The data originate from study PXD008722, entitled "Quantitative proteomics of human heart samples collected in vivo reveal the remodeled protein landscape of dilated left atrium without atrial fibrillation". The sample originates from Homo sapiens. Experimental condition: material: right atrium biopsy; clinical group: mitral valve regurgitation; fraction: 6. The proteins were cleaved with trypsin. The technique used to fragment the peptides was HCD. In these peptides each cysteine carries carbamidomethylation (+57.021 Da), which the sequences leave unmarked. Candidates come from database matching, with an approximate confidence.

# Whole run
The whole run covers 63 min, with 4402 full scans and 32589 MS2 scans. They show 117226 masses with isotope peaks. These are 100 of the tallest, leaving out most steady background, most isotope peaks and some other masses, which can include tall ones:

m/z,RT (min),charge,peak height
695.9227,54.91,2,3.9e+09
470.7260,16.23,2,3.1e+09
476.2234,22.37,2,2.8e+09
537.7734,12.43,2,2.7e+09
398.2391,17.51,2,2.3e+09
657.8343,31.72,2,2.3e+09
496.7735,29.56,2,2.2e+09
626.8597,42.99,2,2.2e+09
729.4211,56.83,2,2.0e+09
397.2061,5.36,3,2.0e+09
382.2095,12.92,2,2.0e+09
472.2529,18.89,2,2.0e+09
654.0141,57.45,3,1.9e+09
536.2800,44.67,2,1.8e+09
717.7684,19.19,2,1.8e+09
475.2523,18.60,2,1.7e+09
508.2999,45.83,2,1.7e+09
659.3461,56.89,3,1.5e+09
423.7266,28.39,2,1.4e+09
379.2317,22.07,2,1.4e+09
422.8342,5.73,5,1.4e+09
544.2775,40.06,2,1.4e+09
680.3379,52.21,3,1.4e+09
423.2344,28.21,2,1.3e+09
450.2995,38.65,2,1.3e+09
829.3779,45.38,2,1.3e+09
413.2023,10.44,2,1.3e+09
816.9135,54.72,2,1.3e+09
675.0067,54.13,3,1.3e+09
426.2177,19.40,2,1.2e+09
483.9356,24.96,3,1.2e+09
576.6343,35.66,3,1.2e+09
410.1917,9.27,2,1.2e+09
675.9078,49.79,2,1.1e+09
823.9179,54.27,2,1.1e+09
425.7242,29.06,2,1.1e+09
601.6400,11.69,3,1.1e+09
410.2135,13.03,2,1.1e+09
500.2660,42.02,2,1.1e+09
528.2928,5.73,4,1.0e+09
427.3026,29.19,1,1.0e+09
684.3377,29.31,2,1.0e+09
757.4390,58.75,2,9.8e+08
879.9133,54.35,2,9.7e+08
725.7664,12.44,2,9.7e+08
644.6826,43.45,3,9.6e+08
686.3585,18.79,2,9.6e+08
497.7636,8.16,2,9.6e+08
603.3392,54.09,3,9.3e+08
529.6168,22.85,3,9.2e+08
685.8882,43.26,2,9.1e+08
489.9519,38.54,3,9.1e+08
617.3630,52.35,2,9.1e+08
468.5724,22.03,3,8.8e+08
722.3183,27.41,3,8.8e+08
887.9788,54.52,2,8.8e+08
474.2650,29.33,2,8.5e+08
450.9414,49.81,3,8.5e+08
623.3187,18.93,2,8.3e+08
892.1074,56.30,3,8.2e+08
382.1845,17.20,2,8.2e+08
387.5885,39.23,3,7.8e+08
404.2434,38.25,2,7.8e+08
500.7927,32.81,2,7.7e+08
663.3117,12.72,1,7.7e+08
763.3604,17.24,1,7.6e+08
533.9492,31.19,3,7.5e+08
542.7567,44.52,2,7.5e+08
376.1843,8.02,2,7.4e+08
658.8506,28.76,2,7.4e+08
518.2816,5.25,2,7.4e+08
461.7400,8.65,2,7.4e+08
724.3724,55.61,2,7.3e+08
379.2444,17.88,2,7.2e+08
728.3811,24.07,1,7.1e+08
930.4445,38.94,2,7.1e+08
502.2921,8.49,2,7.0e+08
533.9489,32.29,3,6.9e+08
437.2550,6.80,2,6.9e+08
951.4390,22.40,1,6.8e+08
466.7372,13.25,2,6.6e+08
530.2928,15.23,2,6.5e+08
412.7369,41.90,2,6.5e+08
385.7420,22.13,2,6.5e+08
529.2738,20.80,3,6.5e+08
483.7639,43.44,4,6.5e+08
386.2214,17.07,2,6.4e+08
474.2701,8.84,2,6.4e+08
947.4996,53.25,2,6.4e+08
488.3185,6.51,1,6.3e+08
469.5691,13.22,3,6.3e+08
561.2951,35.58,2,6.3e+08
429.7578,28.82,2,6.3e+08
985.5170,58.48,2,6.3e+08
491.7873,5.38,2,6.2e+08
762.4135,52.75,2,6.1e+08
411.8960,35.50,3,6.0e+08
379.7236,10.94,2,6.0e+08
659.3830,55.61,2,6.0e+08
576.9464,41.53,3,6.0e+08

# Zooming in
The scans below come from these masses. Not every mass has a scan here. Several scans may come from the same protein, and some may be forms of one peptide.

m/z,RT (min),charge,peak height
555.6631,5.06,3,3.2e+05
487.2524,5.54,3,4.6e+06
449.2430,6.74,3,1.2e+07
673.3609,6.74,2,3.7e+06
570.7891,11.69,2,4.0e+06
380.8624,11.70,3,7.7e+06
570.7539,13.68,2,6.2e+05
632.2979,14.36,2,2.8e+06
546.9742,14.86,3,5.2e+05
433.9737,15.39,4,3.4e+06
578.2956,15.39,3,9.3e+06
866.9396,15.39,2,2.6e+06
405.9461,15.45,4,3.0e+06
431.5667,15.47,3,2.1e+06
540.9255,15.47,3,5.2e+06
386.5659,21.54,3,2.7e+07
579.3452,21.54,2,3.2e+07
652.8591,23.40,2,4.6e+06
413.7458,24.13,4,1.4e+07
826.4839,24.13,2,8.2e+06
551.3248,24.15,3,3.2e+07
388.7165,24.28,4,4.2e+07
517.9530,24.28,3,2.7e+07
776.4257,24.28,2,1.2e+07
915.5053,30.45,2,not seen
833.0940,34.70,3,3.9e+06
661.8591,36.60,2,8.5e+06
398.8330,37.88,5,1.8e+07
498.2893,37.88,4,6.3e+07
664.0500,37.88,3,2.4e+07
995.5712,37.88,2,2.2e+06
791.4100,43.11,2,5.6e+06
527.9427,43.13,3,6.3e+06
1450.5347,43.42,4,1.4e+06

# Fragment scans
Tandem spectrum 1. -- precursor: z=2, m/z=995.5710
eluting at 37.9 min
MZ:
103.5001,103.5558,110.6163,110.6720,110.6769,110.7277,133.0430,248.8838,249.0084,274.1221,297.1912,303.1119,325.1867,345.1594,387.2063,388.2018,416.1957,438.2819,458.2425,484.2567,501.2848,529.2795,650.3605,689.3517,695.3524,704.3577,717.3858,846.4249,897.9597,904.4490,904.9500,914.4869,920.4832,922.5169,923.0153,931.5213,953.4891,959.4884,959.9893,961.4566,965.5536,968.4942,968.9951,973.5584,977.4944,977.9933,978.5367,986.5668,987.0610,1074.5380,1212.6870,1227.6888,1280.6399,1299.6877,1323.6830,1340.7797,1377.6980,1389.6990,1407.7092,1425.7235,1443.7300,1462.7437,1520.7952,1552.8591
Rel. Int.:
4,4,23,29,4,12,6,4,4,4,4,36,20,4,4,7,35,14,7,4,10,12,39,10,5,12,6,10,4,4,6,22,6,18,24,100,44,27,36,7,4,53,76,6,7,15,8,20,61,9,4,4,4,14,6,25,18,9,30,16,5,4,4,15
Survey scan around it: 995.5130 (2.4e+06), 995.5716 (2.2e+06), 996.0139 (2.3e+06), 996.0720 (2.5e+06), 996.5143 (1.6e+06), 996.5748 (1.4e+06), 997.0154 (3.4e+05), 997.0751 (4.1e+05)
Call: APIRPDIVNFVHTNLRK
Estimated confidence: fairly confident, 90%
Alternatives: none found
Matched peaks: {"y10": 1227.6888, "y11": 1340.7797, "y13": 1552.8591, "b4": 438.2819, "b6": 650.3605, "b16^2": 922.5169, "p-H2O^2": 986.5668, "p-NH3^2": 987.0610, "b16^2 M+1": 923.0153}

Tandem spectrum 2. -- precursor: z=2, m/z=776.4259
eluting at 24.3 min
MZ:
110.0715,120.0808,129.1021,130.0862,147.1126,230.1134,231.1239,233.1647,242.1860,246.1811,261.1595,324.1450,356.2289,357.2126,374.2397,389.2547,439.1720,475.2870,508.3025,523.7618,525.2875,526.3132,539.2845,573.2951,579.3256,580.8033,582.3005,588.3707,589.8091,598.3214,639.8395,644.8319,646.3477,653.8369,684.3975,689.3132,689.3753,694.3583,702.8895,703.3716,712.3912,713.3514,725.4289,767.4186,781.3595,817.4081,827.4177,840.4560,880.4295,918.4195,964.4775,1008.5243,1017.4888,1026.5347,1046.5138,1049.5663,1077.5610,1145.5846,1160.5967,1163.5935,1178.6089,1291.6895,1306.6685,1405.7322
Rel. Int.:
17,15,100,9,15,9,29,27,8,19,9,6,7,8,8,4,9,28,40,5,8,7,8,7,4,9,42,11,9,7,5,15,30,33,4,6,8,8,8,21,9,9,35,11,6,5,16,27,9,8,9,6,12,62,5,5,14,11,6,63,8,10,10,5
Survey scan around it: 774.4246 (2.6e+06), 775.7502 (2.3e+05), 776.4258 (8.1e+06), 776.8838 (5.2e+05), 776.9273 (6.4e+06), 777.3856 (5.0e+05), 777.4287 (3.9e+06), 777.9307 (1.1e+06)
Call: FLKHWDHLTQVK
Estimated confidence: confident, 99%
Alternatives: none found
Matched peaks: {"y1": 147.1126, "y2": 246.1811, "y3": 374.2397, "y4": 475.2870, "y5": 588.3707, "y6": 725.4289, "y7": 840.4560, "y8": 1026.5347, "y9": 1163.5935, "y9^2": 582.3005, "y10": 1291.6895, "y10^2": 646.3477, "y11^2": 702.8895, "b2": 261.1595, "b3": 389.2547, "b4": 526.3132, "b5": 712.3912, "b6": 827.4177, "b7": 964.4775, "b8": 1077.5610, "b8^2": 539.2845, "b9": 1178.6089, "b9^2": 589.8091, "b10": 1306.6685, "b10^2": 653.8369, "b11": 1405.7322, "b11^2": 703.3716, "y1-H2O": 129.1021, "y1-NH3": 130.0862, "y3-H2O": 356.2289, "y3-NH3": 357.2126, "y8-H2O": 1008.5243, "y9-H2O": 1145.5846, "y9-H2O^2": 573.2951, "b4-H2O": 508.3025, "b9-H2O": 1160.5967, "b9-H2O^2": 580.8033, "b10-H2O^2": 644.8319, "a2": 233.1647, "a5": 684.3975, "a8": 1049.5663, "p-H2O^2": 767.4186, "int(TQ)": 230.1134, "int(LK)": 242.1860, "int(HW)": 324.1450, "int(HWD)": 439.1720, "immonium H": 110.0715, "immonium F": 120.0808}

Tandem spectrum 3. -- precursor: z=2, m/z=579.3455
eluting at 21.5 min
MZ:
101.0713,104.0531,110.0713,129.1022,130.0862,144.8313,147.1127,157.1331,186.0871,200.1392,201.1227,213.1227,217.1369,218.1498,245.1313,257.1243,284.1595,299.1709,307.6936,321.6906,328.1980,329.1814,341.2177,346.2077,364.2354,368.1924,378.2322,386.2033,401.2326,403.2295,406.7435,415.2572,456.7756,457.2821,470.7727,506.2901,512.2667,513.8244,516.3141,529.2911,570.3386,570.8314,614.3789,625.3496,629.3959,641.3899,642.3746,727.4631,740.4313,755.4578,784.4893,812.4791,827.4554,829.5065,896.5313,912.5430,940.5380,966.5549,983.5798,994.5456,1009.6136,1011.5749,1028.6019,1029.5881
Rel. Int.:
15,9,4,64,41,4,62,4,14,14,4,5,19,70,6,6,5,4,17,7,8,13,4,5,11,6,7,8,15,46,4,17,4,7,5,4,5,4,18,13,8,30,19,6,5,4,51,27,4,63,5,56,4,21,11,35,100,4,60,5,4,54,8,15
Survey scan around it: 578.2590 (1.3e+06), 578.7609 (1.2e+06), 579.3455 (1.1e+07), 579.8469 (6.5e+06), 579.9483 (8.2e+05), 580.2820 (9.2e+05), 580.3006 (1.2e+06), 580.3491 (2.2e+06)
Call: MLRQIIGQAK
Estimated confidence: confident, 99%
Alternatives: none found
Matched peaks: {"y1": 147.1127, "y2": 218.1498, "y3": 346.2077, "y4": 403.2295, "y5": 516.3141, "y6": 629.3959, "y8^2": 457.2821, "y9^2": 513.8244, "b2": 245.1313, "b3": 401.2326, "b4": 529.2911, "b5": 642.3746, "b5^2": 321.6906, "b6": 755.4578, "b6^2": 378.2322, "b7": 812.4791, "b7^2": 406.7435, "b8": 940.5380, "b8^2": 470.7727, "b9": 1011.5749, "b9^2": 506.2901, "y1-H2O": 129.1022, "y1-NH3": 130.0862, "y2-H2O": 200.1392, "y2-NH3": 201.1227, "y3-H2O": 328.1980, "y3-NH3": 329.1814, "y4-NH3": 386.2033, "y7-NH3": 740.4313, "y8-NH3": 896.5313, "y9-NH3": 1009.6136, "b4-NH3": 512.2667, "b5-NH3": 625.3496, "b9-NH3": 994.5456, "a2": 217.1369, "a5": 614.3789, "a6": 727.4631, "a7": 784.4893, "a8": 912.5430, "a9": 983.5798, "p-H2O^2": 570.3386, "p-NH3^2": 570.8314, "int(GQ)": 186.0871, "int(GQA)": 257.1243, "int(IGQ)": 299.1709, "immonium Q": 101.0713, "immonium M": 104.0531}

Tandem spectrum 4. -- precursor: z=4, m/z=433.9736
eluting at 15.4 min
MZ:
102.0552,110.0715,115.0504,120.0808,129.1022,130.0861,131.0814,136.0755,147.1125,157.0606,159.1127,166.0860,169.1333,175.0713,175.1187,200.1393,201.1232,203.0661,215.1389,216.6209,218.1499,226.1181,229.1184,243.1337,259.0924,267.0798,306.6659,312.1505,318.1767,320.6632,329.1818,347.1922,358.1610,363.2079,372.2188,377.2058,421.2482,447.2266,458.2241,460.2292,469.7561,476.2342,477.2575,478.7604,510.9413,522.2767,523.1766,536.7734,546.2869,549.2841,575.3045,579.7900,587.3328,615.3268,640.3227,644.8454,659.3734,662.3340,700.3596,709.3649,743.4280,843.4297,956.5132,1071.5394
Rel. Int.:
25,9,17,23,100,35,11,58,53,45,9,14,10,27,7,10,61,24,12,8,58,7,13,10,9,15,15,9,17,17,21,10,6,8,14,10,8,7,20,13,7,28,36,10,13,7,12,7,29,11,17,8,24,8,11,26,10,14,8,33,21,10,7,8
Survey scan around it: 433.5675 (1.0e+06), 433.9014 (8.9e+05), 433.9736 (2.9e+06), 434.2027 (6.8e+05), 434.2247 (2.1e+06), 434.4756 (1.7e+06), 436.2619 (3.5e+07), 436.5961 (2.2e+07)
Call: SDLEDKRQVSVEEAK
Estimated confidence: confident, 99%
Alternatives: none found
Matched peaks: {"y1": 147.1125, "y2": 218.1499, "y3": 347.1922, "y4": 476.2342, "y5": 575.3045, "y6": 662.3340, "y10^2": 587.3328, "y11^2": 644.8454, "y12^2": 709.3649, "y13^3": 510.9413, "y14^3": 549.2841, "b2": 203.0661, "b9": 1071.5394, "b10^2": 579.7900, "y1-H2O": 129.1022, "y1-NH3": 130.0861, "y2-H2O": 200.1393, "y2-NH3": 201.1232, "y3-H2O": 329.1818, "y4-H2O": 458.2241, "y12-H2O^2": 700.3596, "a2": 175.0713, "int(LE-CO)": 215.1389, "int(DL)": 229.1184, "int(LE)": 243.1337, "int(EE)": 259.0924, "int(DLE)": 358.1610, "immonium E": 102.0552}

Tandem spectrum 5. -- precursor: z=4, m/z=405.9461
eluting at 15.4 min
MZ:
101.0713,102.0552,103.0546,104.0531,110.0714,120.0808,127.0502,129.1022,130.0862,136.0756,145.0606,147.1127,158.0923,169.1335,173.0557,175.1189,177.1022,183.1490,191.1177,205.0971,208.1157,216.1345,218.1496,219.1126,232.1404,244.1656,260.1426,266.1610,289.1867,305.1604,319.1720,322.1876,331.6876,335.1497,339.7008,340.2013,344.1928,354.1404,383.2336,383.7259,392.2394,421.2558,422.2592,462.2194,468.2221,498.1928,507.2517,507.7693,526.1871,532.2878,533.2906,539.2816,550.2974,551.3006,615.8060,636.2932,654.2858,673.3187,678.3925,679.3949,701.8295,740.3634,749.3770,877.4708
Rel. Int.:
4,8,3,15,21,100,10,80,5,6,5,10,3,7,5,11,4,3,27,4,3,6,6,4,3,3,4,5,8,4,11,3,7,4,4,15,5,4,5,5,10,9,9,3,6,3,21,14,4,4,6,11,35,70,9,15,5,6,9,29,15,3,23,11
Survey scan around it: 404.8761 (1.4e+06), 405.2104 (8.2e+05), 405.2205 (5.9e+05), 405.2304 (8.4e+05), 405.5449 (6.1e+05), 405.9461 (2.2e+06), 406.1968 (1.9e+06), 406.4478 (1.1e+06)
Call: AFGDSEHKLETSSGR
Estimated confidence: confident, 99%
Alternatives: none found
Matched peaks: {"y1": 175.1189, "y2": 232.1404, "y3": 319.1720, "y5": 507.2517, "y6": 636.2932, "y7": 749.3770, "y8": 877.4708, "y9^2": 507.7693, "y11^2": 615.8060, "y12^2": 673.3187, "y13^2": 701.8295, "y13^3": 468.2221, "b2": 219.1126, "y1-NH3": 158.0923, "a2": 191.1177, "int(SEH)": 354.1404, "immonium E": 102.0552, "immonium H": 110.0714, "immonium F": 120.0808}

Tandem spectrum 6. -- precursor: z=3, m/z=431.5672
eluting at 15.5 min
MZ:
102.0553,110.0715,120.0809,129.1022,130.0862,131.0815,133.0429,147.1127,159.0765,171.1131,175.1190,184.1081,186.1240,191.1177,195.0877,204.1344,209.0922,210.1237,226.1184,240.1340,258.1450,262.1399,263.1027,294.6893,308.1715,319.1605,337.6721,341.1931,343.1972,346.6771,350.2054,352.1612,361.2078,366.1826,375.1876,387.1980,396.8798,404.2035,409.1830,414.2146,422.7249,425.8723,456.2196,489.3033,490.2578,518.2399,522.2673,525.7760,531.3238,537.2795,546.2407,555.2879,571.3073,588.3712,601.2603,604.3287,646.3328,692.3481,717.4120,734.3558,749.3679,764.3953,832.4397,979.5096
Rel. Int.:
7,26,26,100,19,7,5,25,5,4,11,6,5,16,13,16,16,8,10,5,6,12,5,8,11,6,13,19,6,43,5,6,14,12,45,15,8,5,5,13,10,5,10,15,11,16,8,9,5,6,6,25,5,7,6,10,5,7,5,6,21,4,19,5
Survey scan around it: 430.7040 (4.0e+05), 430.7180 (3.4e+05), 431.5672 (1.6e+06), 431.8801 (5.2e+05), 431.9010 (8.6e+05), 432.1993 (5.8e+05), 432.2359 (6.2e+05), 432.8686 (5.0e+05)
Call: NKAFDEVKVDK
Estimated confidence: confident, 99%
Alternatives: none found
Matched peaks: {"y1": 147.1127, "y2": 262.1399, "y3": 361.2078, "y4": 489.3033, "y5": 588.3712, "y5^2": 294.6893, "y6": 717.4120, "y7": 832.4397, "y8": 979.5096, "y8^2": 490.2578, "y9^2": 525.7760, "y1-H2O": 129.1022, "y1-NH3": 130.0862, "y3-H2O": 343.1972, "y6-H2O^2": 350.2054, "b2-NH3": 226.1184, "immonium E": 102.0553, "immonium F": 120.0809}

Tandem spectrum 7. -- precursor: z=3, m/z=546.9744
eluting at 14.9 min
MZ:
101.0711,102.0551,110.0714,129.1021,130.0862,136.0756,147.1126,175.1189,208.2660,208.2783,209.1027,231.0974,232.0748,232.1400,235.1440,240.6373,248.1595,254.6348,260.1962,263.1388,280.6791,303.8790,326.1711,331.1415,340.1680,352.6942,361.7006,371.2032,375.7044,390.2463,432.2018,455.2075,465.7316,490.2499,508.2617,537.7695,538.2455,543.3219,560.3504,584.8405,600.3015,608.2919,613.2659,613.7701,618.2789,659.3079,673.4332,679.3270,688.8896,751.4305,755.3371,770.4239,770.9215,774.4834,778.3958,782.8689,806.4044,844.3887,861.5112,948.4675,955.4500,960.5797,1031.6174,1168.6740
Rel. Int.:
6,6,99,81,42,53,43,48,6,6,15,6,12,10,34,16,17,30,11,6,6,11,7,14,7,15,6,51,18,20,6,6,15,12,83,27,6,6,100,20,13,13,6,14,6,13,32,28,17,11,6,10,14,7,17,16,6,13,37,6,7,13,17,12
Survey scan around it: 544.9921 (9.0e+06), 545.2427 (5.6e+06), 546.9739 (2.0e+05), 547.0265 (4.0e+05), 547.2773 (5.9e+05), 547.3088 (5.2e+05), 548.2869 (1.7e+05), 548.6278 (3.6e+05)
Call: VYAHHAVSTLGISKR
Estimated confidence: confident, 99%
Alternatives: none found
Matched peaks: {"y1": 175.1189, "y3": 390.2463, "y5": 560.3504, "y5^2": 280.6791, "y6": 673.4332, "y7": 774.4834, "y8": 861.5112, "y9": 960.5797, "y10": 1031.6174, "y11": 1168.6740, "y11^2": 584.8405, "y13^2": 688.8896, "y14^2": 770.4239, "b2": 263.1388, "b5": 608.2919, "b6": 679.3270, "b6^2": 340.1680, "b7": 778.3958, "y5-NH3": 543.3219, "b9-H2O": 948.4675, "a2": 235.1440, "int(AH)": 209.1027, "immonium H": 110.0714, "immonium Y": 136.0756, "y14^2 M+1": 770.9215}

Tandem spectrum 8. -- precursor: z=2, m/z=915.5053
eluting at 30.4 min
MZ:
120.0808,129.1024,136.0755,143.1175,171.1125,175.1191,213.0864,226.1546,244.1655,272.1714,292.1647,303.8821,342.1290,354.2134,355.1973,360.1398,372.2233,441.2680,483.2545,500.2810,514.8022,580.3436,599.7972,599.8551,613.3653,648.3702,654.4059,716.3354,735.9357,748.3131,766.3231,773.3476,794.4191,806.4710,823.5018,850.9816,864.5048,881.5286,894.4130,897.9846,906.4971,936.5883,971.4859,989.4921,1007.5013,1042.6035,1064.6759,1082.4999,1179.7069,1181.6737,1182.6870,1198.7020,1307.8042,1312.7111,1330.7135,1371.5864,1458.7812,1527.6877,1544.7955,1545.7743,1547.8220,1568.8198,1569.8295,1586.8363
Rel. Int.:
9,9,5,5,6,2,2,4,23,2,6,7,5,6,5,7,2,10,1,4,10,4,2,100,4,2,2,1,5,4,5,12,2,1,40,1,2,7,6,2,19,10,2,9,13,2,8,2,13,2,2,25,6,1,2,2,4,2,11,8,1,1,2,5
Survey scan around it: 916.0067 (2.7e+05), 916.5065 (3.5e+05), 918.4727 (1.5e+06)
Call: ETEYKDKIPLLQQPK
Estimated confidence: confident, 99%
Alternatives: none found
Matched peaks: {"y2": 244.1655, "y3": 372.2233, "y4": 500.2810, "y5": 613.3653, "y7": 823.5018, "y8": 936.5883, "y9": 1064.6759, "y10": 1179.7069, "y11": 1307.8042, "y11^2": 654.4059, "y12^2": 735.9357, "y14^2": 850.9816, "b3": 360.1398, "b6": 766.3231, "b7": 894.4130, "b8": 1007.5013, "b11": 1330.7135, "b12": 1458.7812, "b13": 1586.8363, "y1-H2O": 129.1024, "y2-H2O": 226.1546, "y3-H2O": 354.2134, "y3-NH3": 355.1973, "y4-NH3": 483.2545, "y7-NH3": 806.4710, "b2-H2O": 213.0864, "b3-H2O": 342.1290, "b6-H2O": 748.3131, "b8-H2O": 989.4921, "b11-H2O": 1312.7111, "b13-H2O": 1568.8198, "p-H2O^2": 906.4971, "int(YK)": 292.1647, "int(PLLQQ)": 580.3436, "immonium Y": 136.0755, "b13-H2O M+1": 1569.8295}

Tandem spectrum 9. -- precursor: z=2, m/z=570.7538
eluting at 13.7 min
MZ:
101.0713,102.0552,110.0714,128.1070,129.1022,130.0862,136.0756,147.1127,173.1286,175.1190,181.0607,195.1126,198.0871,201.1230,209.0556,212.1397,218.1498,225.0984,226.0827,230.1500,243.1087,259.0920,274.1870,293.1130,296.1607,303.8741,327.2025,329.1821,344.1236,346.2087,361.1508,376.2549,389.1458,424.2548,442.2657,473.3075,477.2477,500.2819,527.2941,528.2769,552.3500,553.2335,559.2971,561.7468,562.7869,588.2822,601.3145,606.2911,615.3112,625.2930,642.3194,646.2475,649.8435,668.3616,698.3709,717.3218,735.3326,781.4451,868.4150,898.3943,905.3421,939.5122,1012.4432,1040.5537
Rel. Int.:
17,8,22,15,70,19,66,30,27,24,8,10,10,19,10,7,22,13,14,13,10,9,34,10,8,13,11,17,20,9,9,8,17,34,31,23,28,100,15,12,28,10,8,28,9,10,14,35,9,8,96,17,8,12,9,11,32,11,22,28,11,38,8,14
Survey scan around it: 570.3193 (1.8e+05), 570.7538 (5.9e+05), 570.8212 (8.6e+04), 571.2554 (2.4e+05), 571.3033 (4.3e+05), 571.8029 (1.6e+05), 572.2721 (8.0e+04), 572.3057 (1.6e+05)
Call: QNYEEMQAK
Estimated confidence: confident, 99%
Alternatives: none found
Matched peaks: {"y1": 147.1127, "y2": 218.1498, "y3": 346.2087, "y4": 477.2477, "y5": 606.2911, "y6": 735.3326, "y7": 898.3943, "y8": 1012.4432, "b2": 243.1087, "y1-H2O": 129.1022, "y1-NH3": 130.0862, "y2-NH3": 201.1230, "y3-NH3": 329.1821, "y5-H2O": 588.2822, "y6-H2O": 717.3218, "b2-H2O": 225.0984, "b2-NH3": 226.0827, "b3-NH3": 389.1458, "b5-H2O": 646.2475, "b7-H2O": 905.3421, "a1": 101.0713, "p-H2O^2": 561.7468, "immonium E": 102.0552, "immonium Y": 136.0756}
Probably mixed in: VTGTLETKYK (2+), giving b6 601.3145, y5 668.3616, y6 781.4451, y8 939.5122

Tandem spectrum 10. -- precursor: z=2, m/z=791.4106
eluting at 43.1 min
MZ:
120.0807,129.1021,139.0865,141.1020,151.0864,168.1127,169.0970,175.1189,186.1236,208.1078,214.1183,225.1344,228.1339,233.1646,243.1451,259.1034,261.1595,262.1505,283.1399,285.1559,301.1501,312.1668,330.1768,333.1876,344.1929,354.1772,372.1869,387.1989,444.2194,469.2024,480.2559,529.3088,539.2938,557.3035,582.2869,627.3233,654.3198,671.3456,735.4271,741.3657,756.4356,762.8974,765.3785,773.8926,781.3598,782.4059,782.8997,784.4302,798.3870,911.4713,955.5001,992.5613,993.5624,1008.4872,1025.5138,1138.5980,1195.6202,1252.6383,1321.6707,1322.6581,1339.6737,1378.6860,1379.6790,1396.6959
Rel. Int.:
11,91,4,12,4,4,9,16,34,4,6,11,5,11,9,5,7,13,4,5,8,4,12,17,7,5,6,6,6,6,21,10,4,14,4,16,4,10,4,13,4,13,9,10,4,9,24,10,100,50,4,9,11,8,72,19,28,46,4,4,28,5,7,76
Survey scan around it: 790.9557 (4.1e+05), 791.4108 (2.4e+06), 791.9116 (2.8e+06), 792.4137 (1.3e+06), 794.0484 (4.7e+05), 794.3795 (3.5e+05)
Call: GKGSGGLNLGNFFASR
Estimated confidence: confident, 99%
Alternatives: none found
Matched peaks: {"y1": 175.1189, "y2": 262.1505, "y3": 333.1876, "y4": 480.2559, "y5": 627.3233, "y6": 741.3657, "y7": 798.3870, "y8": 911.4713, "y9": 1025.5138, "y10": 1138.5980, "y11": 1195.6202, "y12": 1252.6383, "y13": 1339.6737, "y14": 1396.6959, "y15^2": 762.8974, "b2": 186.1236, "b3": 243.1451, "b4": 330.1768, "b5": 387.1989, "b6": 444.2194, "b7": 557.3035, "b8": 671.3456, "b9": 784.4302, "b11": 955.5001, "y7-NH3": 781.3598, "y9-NH3": 1008.4872, "y13-H2O": 1321.6707, "y13-NH3": 1322.6581, "y14-H2O": 1378.6860, "y14-NH3": 1379.6790, "b2-H2O": 168.1127, "b2-NH3": 169.0970, "b3-H2O": 225.1344, "b4-H2O": 312.1668, "b7-H2O": 539.2938, "b8-NH3": 654.3198, "a7": 529.3088, "a9": 756.4356, "p-H2O^2": 782.4059, "p-NH3^2": 782.8997, "int(LN)": 228.1339, "int(GSGG)": 259.1034, "int(GLN)": 285.1559, "immonium F": 120.0807}

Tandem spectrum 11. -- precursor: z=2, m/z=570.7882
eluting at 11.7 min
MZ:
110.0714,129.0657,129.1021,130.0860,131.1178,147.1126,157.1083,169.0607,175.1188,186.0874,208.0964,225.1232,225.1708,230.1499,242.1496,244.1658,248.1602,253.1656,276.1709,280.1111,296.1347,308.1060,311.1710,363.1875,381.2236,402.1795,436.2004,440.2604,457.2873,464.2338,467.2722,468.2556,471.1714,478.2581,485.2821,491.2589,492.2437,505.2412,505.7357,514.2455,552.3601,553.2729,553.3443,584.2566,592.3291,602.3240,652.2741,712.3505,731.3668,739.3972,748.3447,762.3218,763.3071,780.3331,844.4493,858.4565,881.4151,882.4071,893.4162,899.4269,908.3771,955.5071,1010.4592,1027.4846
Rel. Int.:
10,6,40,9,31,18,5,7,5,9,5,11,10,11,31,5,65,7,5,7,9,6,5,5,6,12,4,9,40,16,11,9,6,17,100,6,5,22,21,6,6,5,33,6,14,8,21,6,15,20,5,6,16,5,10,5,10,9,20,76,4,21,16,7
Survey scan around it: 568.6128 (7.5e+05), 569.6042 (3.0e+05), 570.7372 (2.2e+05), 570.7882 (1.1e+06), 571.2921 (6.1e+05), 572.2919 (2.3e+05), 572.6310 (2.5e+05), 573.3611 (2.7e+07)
Call: IQCFKTDTK
Estimated confidence: confident, 99%
Alternatives: none found
Matched peaks: {"y1": 147.1126, "y2": 248.1602, "y3": 363.1875, "y4": 464.2338, "y5": 592.3291, "y6": 739.3972, "y7": 899.4269, "y8": 1027.4846, "y8^2": 514.2455, "b2": 242.1496, "b3": 402.1795, "b7": 893.4162, "y1-H2O": 129.1021, "y1-NH3": 130.0860, "y2-H2O": 230.1499, "y7-H2O": 881.4151, "y7-NH3": 882.4071, "y8-NH3": 1010.4592, "y8-H2O^2": 505.2412, "y8-NH3^2": 505.7357, "b2-NH3": 225.1232, "int(FK)": 276.1709, "int(CF-CO)": 280.1111, "int(CF)": 308.1060, "int(CFK)": 436.2004, "int(FKTD)": 492.2437}

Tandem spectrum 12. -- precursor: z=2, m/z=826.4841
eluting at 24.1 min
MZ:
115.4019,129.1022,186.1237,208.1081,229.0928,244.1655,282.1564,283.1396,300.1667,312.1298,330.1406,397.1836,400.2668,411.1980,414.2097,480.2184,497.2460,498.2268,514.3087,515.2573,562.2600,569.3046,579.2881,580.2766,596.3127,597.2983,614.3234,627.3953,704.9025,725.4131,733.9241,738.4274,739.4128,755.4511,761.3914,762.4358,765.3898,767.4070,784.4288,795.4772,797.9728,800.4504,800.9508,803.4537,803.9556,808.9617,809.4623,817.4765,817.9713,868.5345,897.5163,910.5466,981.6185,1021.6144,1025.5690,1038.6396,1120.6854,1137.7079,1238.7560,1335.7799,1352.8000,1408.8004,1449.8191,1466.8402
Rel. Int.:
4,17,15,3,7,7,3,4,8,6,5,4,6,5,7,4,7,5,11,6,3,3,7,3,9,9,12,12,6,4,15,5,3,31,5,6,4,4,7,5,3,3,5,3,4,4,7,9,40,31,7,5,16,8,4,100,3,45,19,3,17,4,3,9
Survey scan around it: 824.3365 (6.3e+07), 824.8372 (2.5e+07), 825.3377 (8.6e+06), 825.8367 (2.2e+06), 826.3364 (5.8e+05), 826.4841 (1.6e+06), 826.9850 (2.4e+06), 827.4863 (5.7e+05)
Call: GKNNTVGLIQLNRPK
Estimated confidence: confident, 99%
Alternatives: none found
Matched peaks: {"y2": 244.1655, "y3": 400.2668, "y4": 514.3087, "y5": 627.3953, "y6": 755.4511, "y7": 868.5345, "y8": 981.6185, "y9": 1038.6396, "y10": 1137.7079, "y11": 1238.7560, "y12": 1352.8000, "y13": 1466.8402, "y13^2": 733.9241, "y14^2": 797.9728, "b2": 186.1237, "b3": 300.1667, "b4": 414.2097, "b5": 515.2573, "b6": 614.3234, "b8": 784.4288, "b9": 897.5163, "b10": 1025.5690, "b13": 1408.8004, "b13^2": 704.9025, "y1-H2O": 129.1022, "y6-NH3": 738.4274, "y9-NH3": 1021.6144, "y10-NH3": 1120.6854, "y12-NH3": 1335.7799, "y13-NH3": 1449.8191, "y13-NH3^2": 725.4131, "b3-H2O": 282.1564, "b3-NH3": 283.1396, "b4-NH3": 397.1836, "b5-H2O": 497.2460, "b5-NH3": 498.2268, "b6-H2O": 596.3127, "b6-NH3": 597.2983, "b8-NH3": 767.4070, "p-H2O^2": 817.4765, "p-NH3^2": 817.9713, "int(NN)": 229.0928, "int(NNT-H2O)": 312.1298, "int(NNT)": 330.1406}

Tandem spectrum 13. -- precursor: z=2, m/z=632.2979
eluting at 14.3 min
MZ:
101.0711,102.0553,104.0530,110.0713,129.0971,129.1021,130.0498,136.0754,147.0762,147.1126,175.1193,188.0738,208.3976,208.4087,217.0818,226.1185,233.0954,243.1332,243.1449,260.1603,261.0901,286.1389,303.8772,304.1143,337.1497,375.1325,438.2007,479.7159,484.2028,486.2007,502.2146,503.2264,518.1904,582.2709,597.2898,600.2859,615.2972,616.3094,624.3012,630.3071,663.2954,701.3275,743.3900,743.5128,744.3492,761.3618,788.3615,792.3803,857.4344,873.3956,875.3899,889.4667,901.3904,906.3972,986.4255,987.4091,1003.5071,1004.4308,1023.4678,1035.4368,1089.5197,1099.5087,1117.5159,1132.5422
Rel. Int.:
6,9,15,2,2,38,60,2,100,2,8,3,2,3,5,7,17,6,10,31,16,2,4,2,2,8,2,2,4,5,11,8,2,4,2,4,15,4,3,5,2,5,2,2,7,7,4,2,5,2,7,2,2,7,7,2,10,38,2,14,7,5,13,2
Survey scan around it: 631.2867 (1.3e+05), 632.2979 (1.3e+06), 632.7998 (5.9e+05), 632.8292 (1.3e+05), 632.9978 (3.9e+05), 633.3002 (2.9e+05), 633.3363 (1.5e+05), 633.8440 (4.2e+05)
Call: MENKPTSSELQ
Estimated confidence: confident, 99%
Alternatives: none found
Matched peaks: {"y1": 147.0762, "y2": 260.1603, "y7": 761.3618, "y8": 889.4667, "y9": 1003.5071, "y10": 1132.5422, "b2": 261.0901, "b3": 375.1325, "b4": 503.2264, "b5": 600.2859, "b6": 701.3275, "b7": 788.3615, "b8": 875.3899, "b8^2": 438.2007, "b9": 1004.4308, "b10": 1117.5159, "y1-NH3": 130.0498, "y2-NH3": 243.1332, "y7-NH3": 744.3492, "b4-NH3": 486.2007, "b5-H2O": 582.2709, "b9-H2O": 986.4255, "b9-NH3": 987.4091, "b10-H2O": 1099.5087, "a2": 233.0954, "a10": 1089.5197, "int(SE)": 217.0818, "int(NK)": 243.1449, "int(PTS)": 286.1389, "int(SSE)": 304.1143, "int(PTSSE)": 502.2146, "int(PTSSEL)": 615.2972, "immonium Q": 101.0711, "immonium E": 102.0553, "immonium M": 104.0530}

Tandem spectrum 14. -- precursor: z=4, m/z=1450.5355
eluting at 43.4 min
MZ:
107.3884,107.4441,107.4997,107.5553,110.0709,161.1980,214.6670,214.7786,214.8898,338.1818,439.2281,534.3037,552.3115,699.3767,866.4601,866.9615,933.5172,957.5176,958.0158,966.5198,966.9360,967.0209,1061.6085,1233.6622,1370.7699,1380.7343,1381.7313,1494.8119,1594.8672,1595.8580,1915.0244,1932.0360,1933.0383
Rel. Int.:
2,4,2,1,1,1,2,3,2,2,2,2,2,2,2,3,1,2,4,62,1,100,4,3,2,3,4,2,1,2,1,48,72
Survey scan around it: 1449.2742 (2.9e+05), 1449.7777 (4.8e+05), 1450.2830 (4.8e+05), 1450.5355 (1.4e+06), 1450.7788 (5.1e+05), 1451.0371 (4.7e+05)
Call: no confident match

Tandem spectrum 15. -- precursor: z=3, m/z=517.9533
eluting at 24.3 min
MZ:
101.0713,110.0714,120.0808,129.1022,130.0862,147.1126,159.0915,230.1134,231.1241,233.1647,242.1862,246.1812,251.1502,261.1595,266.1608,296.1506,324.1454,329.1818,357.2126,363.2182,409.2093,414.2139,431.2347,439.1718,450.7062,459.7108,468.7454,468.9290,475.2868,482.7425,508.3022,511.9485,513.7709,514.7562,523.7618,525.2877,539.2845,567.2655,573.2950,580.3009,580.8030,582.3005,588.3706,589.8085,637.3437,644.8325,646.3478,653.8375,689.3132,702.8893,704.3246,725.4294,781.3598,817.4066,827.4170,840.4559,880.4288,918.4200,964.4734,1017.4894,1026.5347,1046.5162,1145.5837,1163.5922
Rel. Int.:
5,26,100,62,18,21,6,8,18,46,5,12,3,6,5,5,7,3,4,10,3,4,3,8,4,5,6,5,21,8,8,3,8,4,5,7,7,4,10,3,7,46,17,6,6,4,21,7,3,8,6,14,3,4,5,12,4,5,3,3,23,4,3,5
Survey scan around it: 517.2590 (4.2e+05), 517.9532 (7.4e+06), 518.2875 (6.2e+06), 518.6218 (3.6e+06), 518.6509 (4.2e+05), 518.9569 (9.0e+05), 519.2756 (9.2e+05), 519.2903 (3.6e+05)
Same neutral mass as scan 2, at another charge and at about the same time. Shared peaks include scan 2's y5, y6, y7, y8, y9, y9^2, y10^2 and y11^2.
Call: FLKHWDHLTQVK
Estimated confidence: confident, 99%
Alternatives: none found
Matched peaks: {"y1": 147.1126, "y2": 246.1812, "y4": 475.2868, "y5": 588.3706, "y6": 725.4294, "y6^2": 363.2182, "y7": 840.4559, "y8": 1026.5347, "y8^2": 513.7709, "y9": 1163.5922, "y9^2": 582.3005, "y10^2": 646.3478, "y10^3": 431.2347, "y11^2": 702.8893, "y11^3": 468.9290, "b2": 261.1595, "b6": 827.4170, "b6^2": 414.2139, "b7": 964.4734, "b7^2": 482.7425, "b8^2": 539.2845, "b9^2": 589.8085, "b10^2": 653.8375, "y1-H2O": 129.1022, "y1-NH3": 130.0862, "y3-NH3": 357.2126, "y9-H2O": 1145.5837, "y9-H2O^2": 573.2950, "y10-H2O^2": 637.3437, "b4-H2O": 508.3022, "b9-H2O^2": 580.8030, "b10-H2O^2": 644.8325, "a2": 233.1647, "p-H2O^3": 511.9485, "int(TQ)": 230.1134, "int(LK)": 242.1862, "int(HL)": 251.1502, "int(KH)": 266.1608, "int(HW-CO)": 296.1506, "int(HW)": 324.1454, "int(TQV)": 329.1818, "int(HWD)": 439.1718, "int(KHWD)": 567.2655, "immonium Q": 101.0713, "immonium H": 110.0714, "immonium F": 120.0808, "immonium W": 159.0915}

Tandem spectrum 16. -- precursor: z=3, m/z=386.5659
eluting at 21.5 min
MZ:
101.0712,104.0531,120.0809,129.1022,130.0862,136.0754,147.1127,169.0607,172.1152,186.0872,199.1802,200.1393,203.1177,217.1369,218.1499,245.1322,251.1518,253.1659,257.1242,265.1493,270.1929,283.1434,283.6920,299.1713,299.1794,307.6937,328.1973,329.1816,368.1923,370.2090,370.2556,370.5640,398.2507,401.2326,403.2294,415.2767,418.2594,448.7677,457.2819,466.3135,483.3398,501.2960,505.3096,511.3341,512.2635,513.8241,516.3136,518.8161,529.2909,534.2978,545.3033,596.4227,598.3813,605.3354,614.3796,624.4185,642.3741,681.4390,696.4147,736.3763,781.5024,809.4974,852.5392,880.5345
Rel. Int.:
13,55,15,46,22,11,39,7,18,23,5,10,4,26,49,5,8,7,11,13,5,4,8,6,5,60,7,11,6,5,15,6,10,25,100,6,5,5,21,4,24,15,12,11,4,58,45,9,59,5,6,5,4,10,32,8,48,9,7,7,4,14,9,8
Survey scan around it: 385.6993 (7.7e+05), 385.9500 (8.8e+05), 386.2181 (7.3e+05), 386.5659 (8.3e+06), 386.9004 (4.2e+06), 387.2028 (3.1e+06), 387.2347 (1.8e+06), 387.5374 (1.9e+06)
Same neutral mass as scan 3, at another charge and at about the same time. Shared peaks include scan 3's b4, b5, y1, y2, y4, y5, y8^2 and y9^2.
Call: MLRQIIGQAK
Estimated confidence: confident, 99%
Alternatives: none found
Matched peaks: {"y1": 147.1127, "y2": 218.1499, "y4": 403.2294, "y5": 516.3136, "y8^2": 457.2819, "y9^2": 513.8241, "b2": 245.1322, "b3": 401.2326, "b4": 529.2909, "b4^2": 265.1493, "b5": 642.3741, "y1-H2O": 129.1022, "y1-NH3": 130.0862, "y2-H2O": 200.1393, "y3-H2O": 328.1973, "y3-NH3": 329.1816, "y8-NH3^2": 448.7677, "y9-NH3^2": 505.3096, "b4-NH3": 512.2635, "a2": 217.1369, "a4": 501.2960, "a5": 614.3796, "int(GQ)": 186.0872, "int(GQA)": 257.1242, "int(LR)": 270.1929, "int(IGQ)": 299.1713, "int(IGQA)": 370.2090, "int(LRQ)": 398.2507, "int(LRQI)": 511.3341, "immonium Q": 101.0712, "immonium M": 104.0531}

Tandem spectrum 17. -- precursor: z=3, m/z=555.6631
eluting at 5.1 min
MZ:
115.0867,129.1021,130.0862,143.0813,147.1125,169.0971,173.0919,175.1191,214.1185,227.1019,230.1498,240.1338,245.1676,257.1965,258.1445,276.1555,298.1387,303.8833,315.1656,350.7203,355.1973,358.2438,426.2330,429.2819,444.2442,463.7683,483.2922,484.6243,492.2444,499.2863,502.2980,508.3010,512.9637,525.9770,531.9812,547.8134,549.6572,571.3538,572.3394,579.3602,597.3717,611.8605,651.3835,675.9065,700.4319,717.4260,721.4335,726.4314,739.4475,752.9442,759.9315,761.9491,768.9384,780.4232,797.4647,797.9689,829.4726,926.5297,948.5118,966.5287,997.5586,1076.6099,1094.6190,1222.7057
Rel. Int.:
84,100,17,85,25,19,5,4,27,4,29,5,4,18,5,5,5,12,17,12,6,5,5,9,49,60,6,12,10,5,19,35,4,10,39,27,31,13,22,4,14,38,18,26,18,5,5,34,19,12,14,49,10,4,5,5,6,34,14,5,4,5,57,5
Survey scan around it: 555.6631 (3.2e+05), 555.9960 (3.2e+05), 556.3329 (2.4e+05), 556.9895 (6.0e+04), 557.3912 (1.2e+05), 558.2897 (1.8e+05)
Call: AAATKKPAPEKKPAEK
Estimated confidence: confident, 99%
Alternatives: none found
Matched peaks: {"y1": 147.1125, "y2": 276.1555, "y4": 444.2442, "y5": 572.3394, "y6": 700.4319, "y6^2": 350.7203, "y7": 829.4726, "y8": 926.5297, "y8^2": 463.7683, "y9": 997.5586, "y9^2": 499.2863, "y10": 1094.6190, "y10^2": 547.8134, "y11": 1222.7057, "y11^2": 611.8605, "y12^2": 675.9065, "y13^2": 726.4314, "y13^3": 484.6243, "y14^2": 761.9491, "y14^3": 508.3010, "y15^2": 797.4647, "y15^3": 531.9812, "b2": 143.0813, "b3": 214.1185, "b4": 315.1656, "b6": 571.3538, "b8": 739.4475, "b15^2": 759.9315, "y1-H2O": 129.1021, "y1-NH3": 130.0862, "y2-H2O": 258.1445, "y13-H2O^2": 717.4260, "y14-H2O^2": 752.9442, "b5-NH3": 426.2330, "b7-NH3": 651.3835, "b8-H2O": 721.4335, "b10-NH3": 948.5118, "b11-NH3": 1076.6099, "a2": 115.0867, "p-H2O^3": 549.6572, "int(PA)": 169.0971, "int(AT)": 173.0919, "int(PE)": 227.1019, "int(TK)": 230.1498, "int(KK)": 257.1965, "int(APE)": 298.1387, "int(PEK)": 355.1973, "int(TKK)": 358.2438, "int(ATKK)": 429.2819, "int(PEKK)": 483.2922, "y15^2 M+1": 797.9689}

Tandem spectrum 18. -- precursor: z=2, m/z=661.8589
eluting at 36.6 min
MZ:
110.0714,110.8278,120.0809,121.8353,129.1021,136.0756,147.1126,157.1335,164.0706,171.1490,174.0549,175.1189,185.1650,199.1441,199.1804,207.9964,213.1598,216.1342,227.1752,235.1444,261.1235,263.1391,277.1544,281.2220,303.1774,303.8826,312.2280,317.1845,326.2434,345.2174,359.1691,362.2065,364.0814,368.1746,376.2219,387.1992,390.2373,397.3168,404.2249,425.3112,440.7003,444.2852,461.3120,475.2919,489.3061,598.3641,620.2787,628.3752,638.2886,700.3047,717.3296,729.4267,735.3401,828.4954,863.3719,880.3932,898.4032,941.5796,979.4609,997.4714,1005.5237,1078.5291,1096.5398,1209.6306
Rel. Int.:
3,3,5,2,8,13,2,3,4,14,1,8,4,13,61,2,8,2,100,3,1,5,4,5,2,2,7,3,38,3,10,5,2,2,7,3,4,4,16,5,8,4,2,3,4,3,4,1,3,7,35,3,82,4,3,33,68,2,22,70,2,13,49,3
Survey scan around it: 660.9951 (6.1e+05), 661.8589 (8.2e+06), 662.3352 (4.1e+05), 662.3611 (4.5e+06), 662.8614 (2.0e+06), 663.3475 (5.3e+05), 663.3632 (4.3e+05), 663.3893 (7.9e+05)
Call: LLVHQRM(+31.99)HTR
Estimated confidence: doubtful, 25%
Alternatives: none found
Matched peaks: {"y1": 175.1189, "y7": 997.4714, "y8": 1096.5398, "y9": 1209.6306, "b2": 227.1752, "b3": 326.2434, "y7-H2O": 979.4609, "y8-H2O": 1078.5291, "a2": 199.1804, "int(LV-CO)": 185.1650, "int(LV)": 213.1598, "immonium H": 110.0714}

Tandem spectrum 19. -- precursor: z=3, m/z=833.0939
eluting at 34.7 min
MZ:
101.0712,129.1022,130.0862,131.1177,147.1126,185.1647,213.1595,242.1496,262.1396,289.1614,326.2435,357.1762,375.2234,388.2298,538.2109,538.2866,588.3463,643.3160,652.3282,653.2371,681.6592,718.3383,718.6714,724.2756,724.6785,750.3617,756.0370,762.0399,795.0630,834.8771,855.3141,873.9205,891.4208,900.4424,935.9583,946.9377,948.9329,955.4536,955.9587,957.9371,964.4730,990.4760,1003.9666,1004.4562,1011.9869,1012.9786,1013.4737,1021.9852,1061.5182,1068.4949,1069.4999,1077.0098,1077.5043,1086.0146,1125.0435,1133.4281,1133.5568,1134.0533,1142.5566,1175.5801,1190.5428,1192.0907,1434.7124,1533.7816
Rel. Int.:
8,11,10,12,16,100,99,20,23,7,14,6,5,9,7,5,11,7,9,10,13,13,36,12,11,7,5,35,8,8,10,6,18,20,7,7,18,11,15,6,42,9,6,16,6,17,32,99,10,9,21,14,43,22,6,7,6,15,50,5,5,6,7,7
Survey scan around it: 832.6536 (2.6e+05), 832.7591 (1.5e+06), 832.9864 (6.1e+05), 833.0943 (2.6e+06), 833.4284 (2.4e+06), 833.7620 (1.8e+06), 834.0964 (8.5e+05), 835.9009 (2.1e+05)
Call: IVLQN(+0.98)GAHEVFNHREVNYIDK as its M+1 isotope
Estimated confidence: fairly confident, 90%
Alternatives: none found
Matched peaks: {"y1": 147.1126, "y2": 262.1396, "y3": 375.2234, "y4": 538.2866, "y5": 652.3282, "y11": 1434.7124, "y12": 1533.7816, "y14^2": 900.4424, "y15^2": 935.9583, "y16^2": 964.4730, "y17^2": 1021.9852, "y18^2": 1086.0146, "y19^2": 1142.5566, "y19^3": 762.0399, "y20^2": 1192.0907, "y20^3": 795.0630, "b2": 213.1595, "b3": 326.2435, "b18^2": 1061.5182, "b20^2": 1175.5801, "y1-H2O": 129.1022, "y1-NH3": 130.0862, "y16-NH3^2": 955.9587, "y17-H2O^2": 1012.9786, "y17-NH3^2": 1013.4737, "y18-H2O^2": 1077.0098, "y18-NH3^2": 1077.5043, "y19-H2O^2": 1133.5568, "y19-NH3^2": 1134.0533, "a2": 185.1647, "int(LQ)": 242.1496, "int(LQN(+0.98))": 357.1762, "immonium Q": 101.0712}

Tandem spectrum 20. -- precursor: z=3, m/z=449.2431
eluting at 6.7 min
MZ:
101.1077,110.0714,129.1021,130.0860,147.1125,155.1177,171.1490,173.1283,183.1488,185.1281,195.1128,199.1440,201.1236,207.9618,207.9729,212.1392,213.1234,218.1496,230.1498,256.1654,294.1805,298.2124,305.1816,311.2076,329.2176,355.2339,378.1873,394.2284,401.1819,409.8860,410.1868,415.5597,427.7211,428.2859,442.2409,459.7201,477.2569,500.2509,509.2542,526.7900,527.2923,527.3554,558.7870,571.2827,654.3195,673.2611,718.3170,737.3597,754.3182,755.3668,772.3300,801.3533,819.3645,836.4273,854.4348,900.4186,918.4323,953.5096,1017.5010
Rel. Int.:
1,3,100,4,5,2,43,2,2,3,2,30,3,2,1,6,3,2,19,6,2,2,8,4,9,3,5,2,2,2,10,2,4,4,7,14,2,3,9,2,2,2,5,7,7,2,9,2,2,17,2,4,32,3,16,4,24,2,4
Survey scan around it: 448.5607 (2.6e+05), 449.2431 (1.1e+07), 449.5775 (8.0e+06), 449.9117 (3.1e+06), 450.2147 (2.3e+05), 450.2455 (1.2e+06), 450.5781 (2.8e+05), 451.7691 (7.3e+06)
Call: TKVVVTM(+15.99)EHSAK
Estimated confidence: confident, 99%
Alternatives: none found
Matched peaks: {"y1": 147.1125, "y2": 218.1496, "y3": 305.1816, "y4": 442.2409, "y5": 571.2827, "y6": 718.3170, "y7": 819.3645, "y7^2": 410.1868, "y8": 918.4323, "y8^2": 459.7201, "y9": 1017.5010, "y9^2": 509.2542, "y10^2": 558.7870, "y11^3": 415.5597, "b2": 230.1498, "b3": 329.2176, "b4": 428.2859, "b5": 527.3554, "y1-H2O": 129.1021, "y1-NH3": 130.0860, "y2-NH3": 201.1236, "y6-CH4SO": 654.3195, "y7-CH4SO": 755.3668, "y7-H2O": 801.3533, "y7-CH4SO^2": 378.1873, "y7-H2O^2": 401.1819, "y8-CH4SO": 854.4348, "y8-H2O": 900.4186, "y8-CH4SO^2": 427.7211, "y9-CH4SO": 953.5096, "y9-CH4SO^2": 477.2569, "y9-H2O^2": 500.2509, "y10-CH4SO^2": 526.7900, "b2-H2O": 212.1392, "b2-NH3": 213.1234, "b3-H2O": 311.2076, "int(VV-CO)": 171.1490, "int(VV)": 199.1440, "int(VVV)": 298.2124, "immonium K": 101.1077, "immonium H": 110.0714, "y10-CH4SO^2 M+1": 527.2923}

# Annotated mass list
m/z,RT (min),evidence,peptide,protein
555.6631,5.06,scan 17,AAATKKPAPEKKPAEK,RPL4
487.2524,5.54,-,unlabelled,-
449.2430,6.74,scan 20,TKVVVTM(+15.99)EHSAK,OXCT1
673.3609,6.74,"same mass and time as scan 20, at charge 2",TKVVVTM(+15.99)EHSAK,OXCT1
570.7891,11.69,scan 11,IQCFKTDTK,PAM
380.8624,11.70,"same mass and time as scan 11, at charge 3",IQCFKTDTK,PAM
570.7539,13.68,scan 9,QNYEEMQAK,POLR2M
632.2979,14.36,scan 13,MENKPTSSELQ,PAM
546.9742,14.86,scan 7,VYAHHAVSTLGISKR,HSDL1
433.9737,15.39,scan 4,SDLEDKRQVSVEEAK,RALA
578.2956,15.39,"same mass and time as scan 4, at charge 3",SDLEDKRQVSVEEAK,RALA
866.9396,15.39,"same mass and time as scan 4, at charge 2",SDLEDKRQVSVEEAK,RALA
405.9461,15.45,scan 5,AFGDSEHKLETSSGR,PAM
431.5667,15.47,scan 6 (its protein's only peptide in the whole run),NKAFDEVKVDK,PLEKHO2 (rests on one peptide)
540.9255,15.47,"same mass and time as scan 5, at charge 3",AFGDSEHKLETSSGR,PAM
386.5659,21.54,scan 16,MLRQIIGQAK,NDUFA4
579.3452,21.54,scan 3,MLRQIIGQAK,NDUFA4
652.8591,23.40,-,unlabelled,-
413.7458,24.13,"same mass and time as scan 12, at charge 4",GKNNTVGLIQLNRPK,ECHS1
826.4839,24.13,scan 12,GKNNTVGLIQLNRPK,ECHS1
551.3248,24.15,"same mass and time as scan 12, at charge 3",GKNNTVGLIQLNRPK,ECHS1
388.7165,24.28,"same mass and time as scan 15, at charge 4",FLKHWDHLTQVK,ECHS1
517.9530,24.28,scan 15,FLKHWDHLTQVK,ECHS1
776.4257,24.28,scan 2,FLKHWDHLTQVK,ECHS1
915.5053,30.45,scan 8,ETEYKDKIPLLQQPK,PAM
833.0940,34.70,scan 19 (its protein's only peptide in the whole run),IVLQN(+0.98)GAHEVFNHREVNYIDK as its M+1 isotope,CRYZ (rests on one peptide)
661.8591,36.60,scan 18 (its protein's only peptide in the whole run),LLVHQRM(+31.99)HTR (only a guess),"ZNF268, if the peptide is right (rests on one peptide)"
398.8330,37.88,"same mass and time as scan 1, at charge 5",APIRPDIVNFVHTNLRK,RPL4
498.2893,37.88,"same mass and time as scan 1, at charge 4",APIRPDIVNFVHTNLRK,RPL4
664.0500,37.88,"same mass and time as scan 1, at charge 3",APIRPDIVNFVHTNLRK,RPL4
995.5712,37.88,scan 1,APIRPDIVNFVHTNLRK,RPL4
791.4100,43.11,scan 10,GKGSGGLNLGNFFASR,PAM
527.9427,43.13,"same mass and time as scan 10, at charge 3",GKGSGGLNLGNFFASR,PAM
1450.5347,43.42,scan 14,unlabelled,-

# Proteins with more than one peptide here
- Scans 1 and 17: 2 peptides of Large ribosomal subunit protein uL4 (RPL4, P36578). These scans cover residues 30-46 and 401-416 of its 427 residues.
- Scans 2, 12 and 15: 2 peptides of Enoyl-CoA hydratase, mitochondrial (ECHS1, P30084). These scans cover residues 42-56 and 116-127 of its 290 residues.
- Scans 5, 8, 10, 11 and 13: 5 peptides of Peptidyl-glycine alpha-amidating monooxygenase (PAM, P19021). These scans cover residues 364-378, 708-716, 838-848, 894-908 and 915-930 of its 973 residues.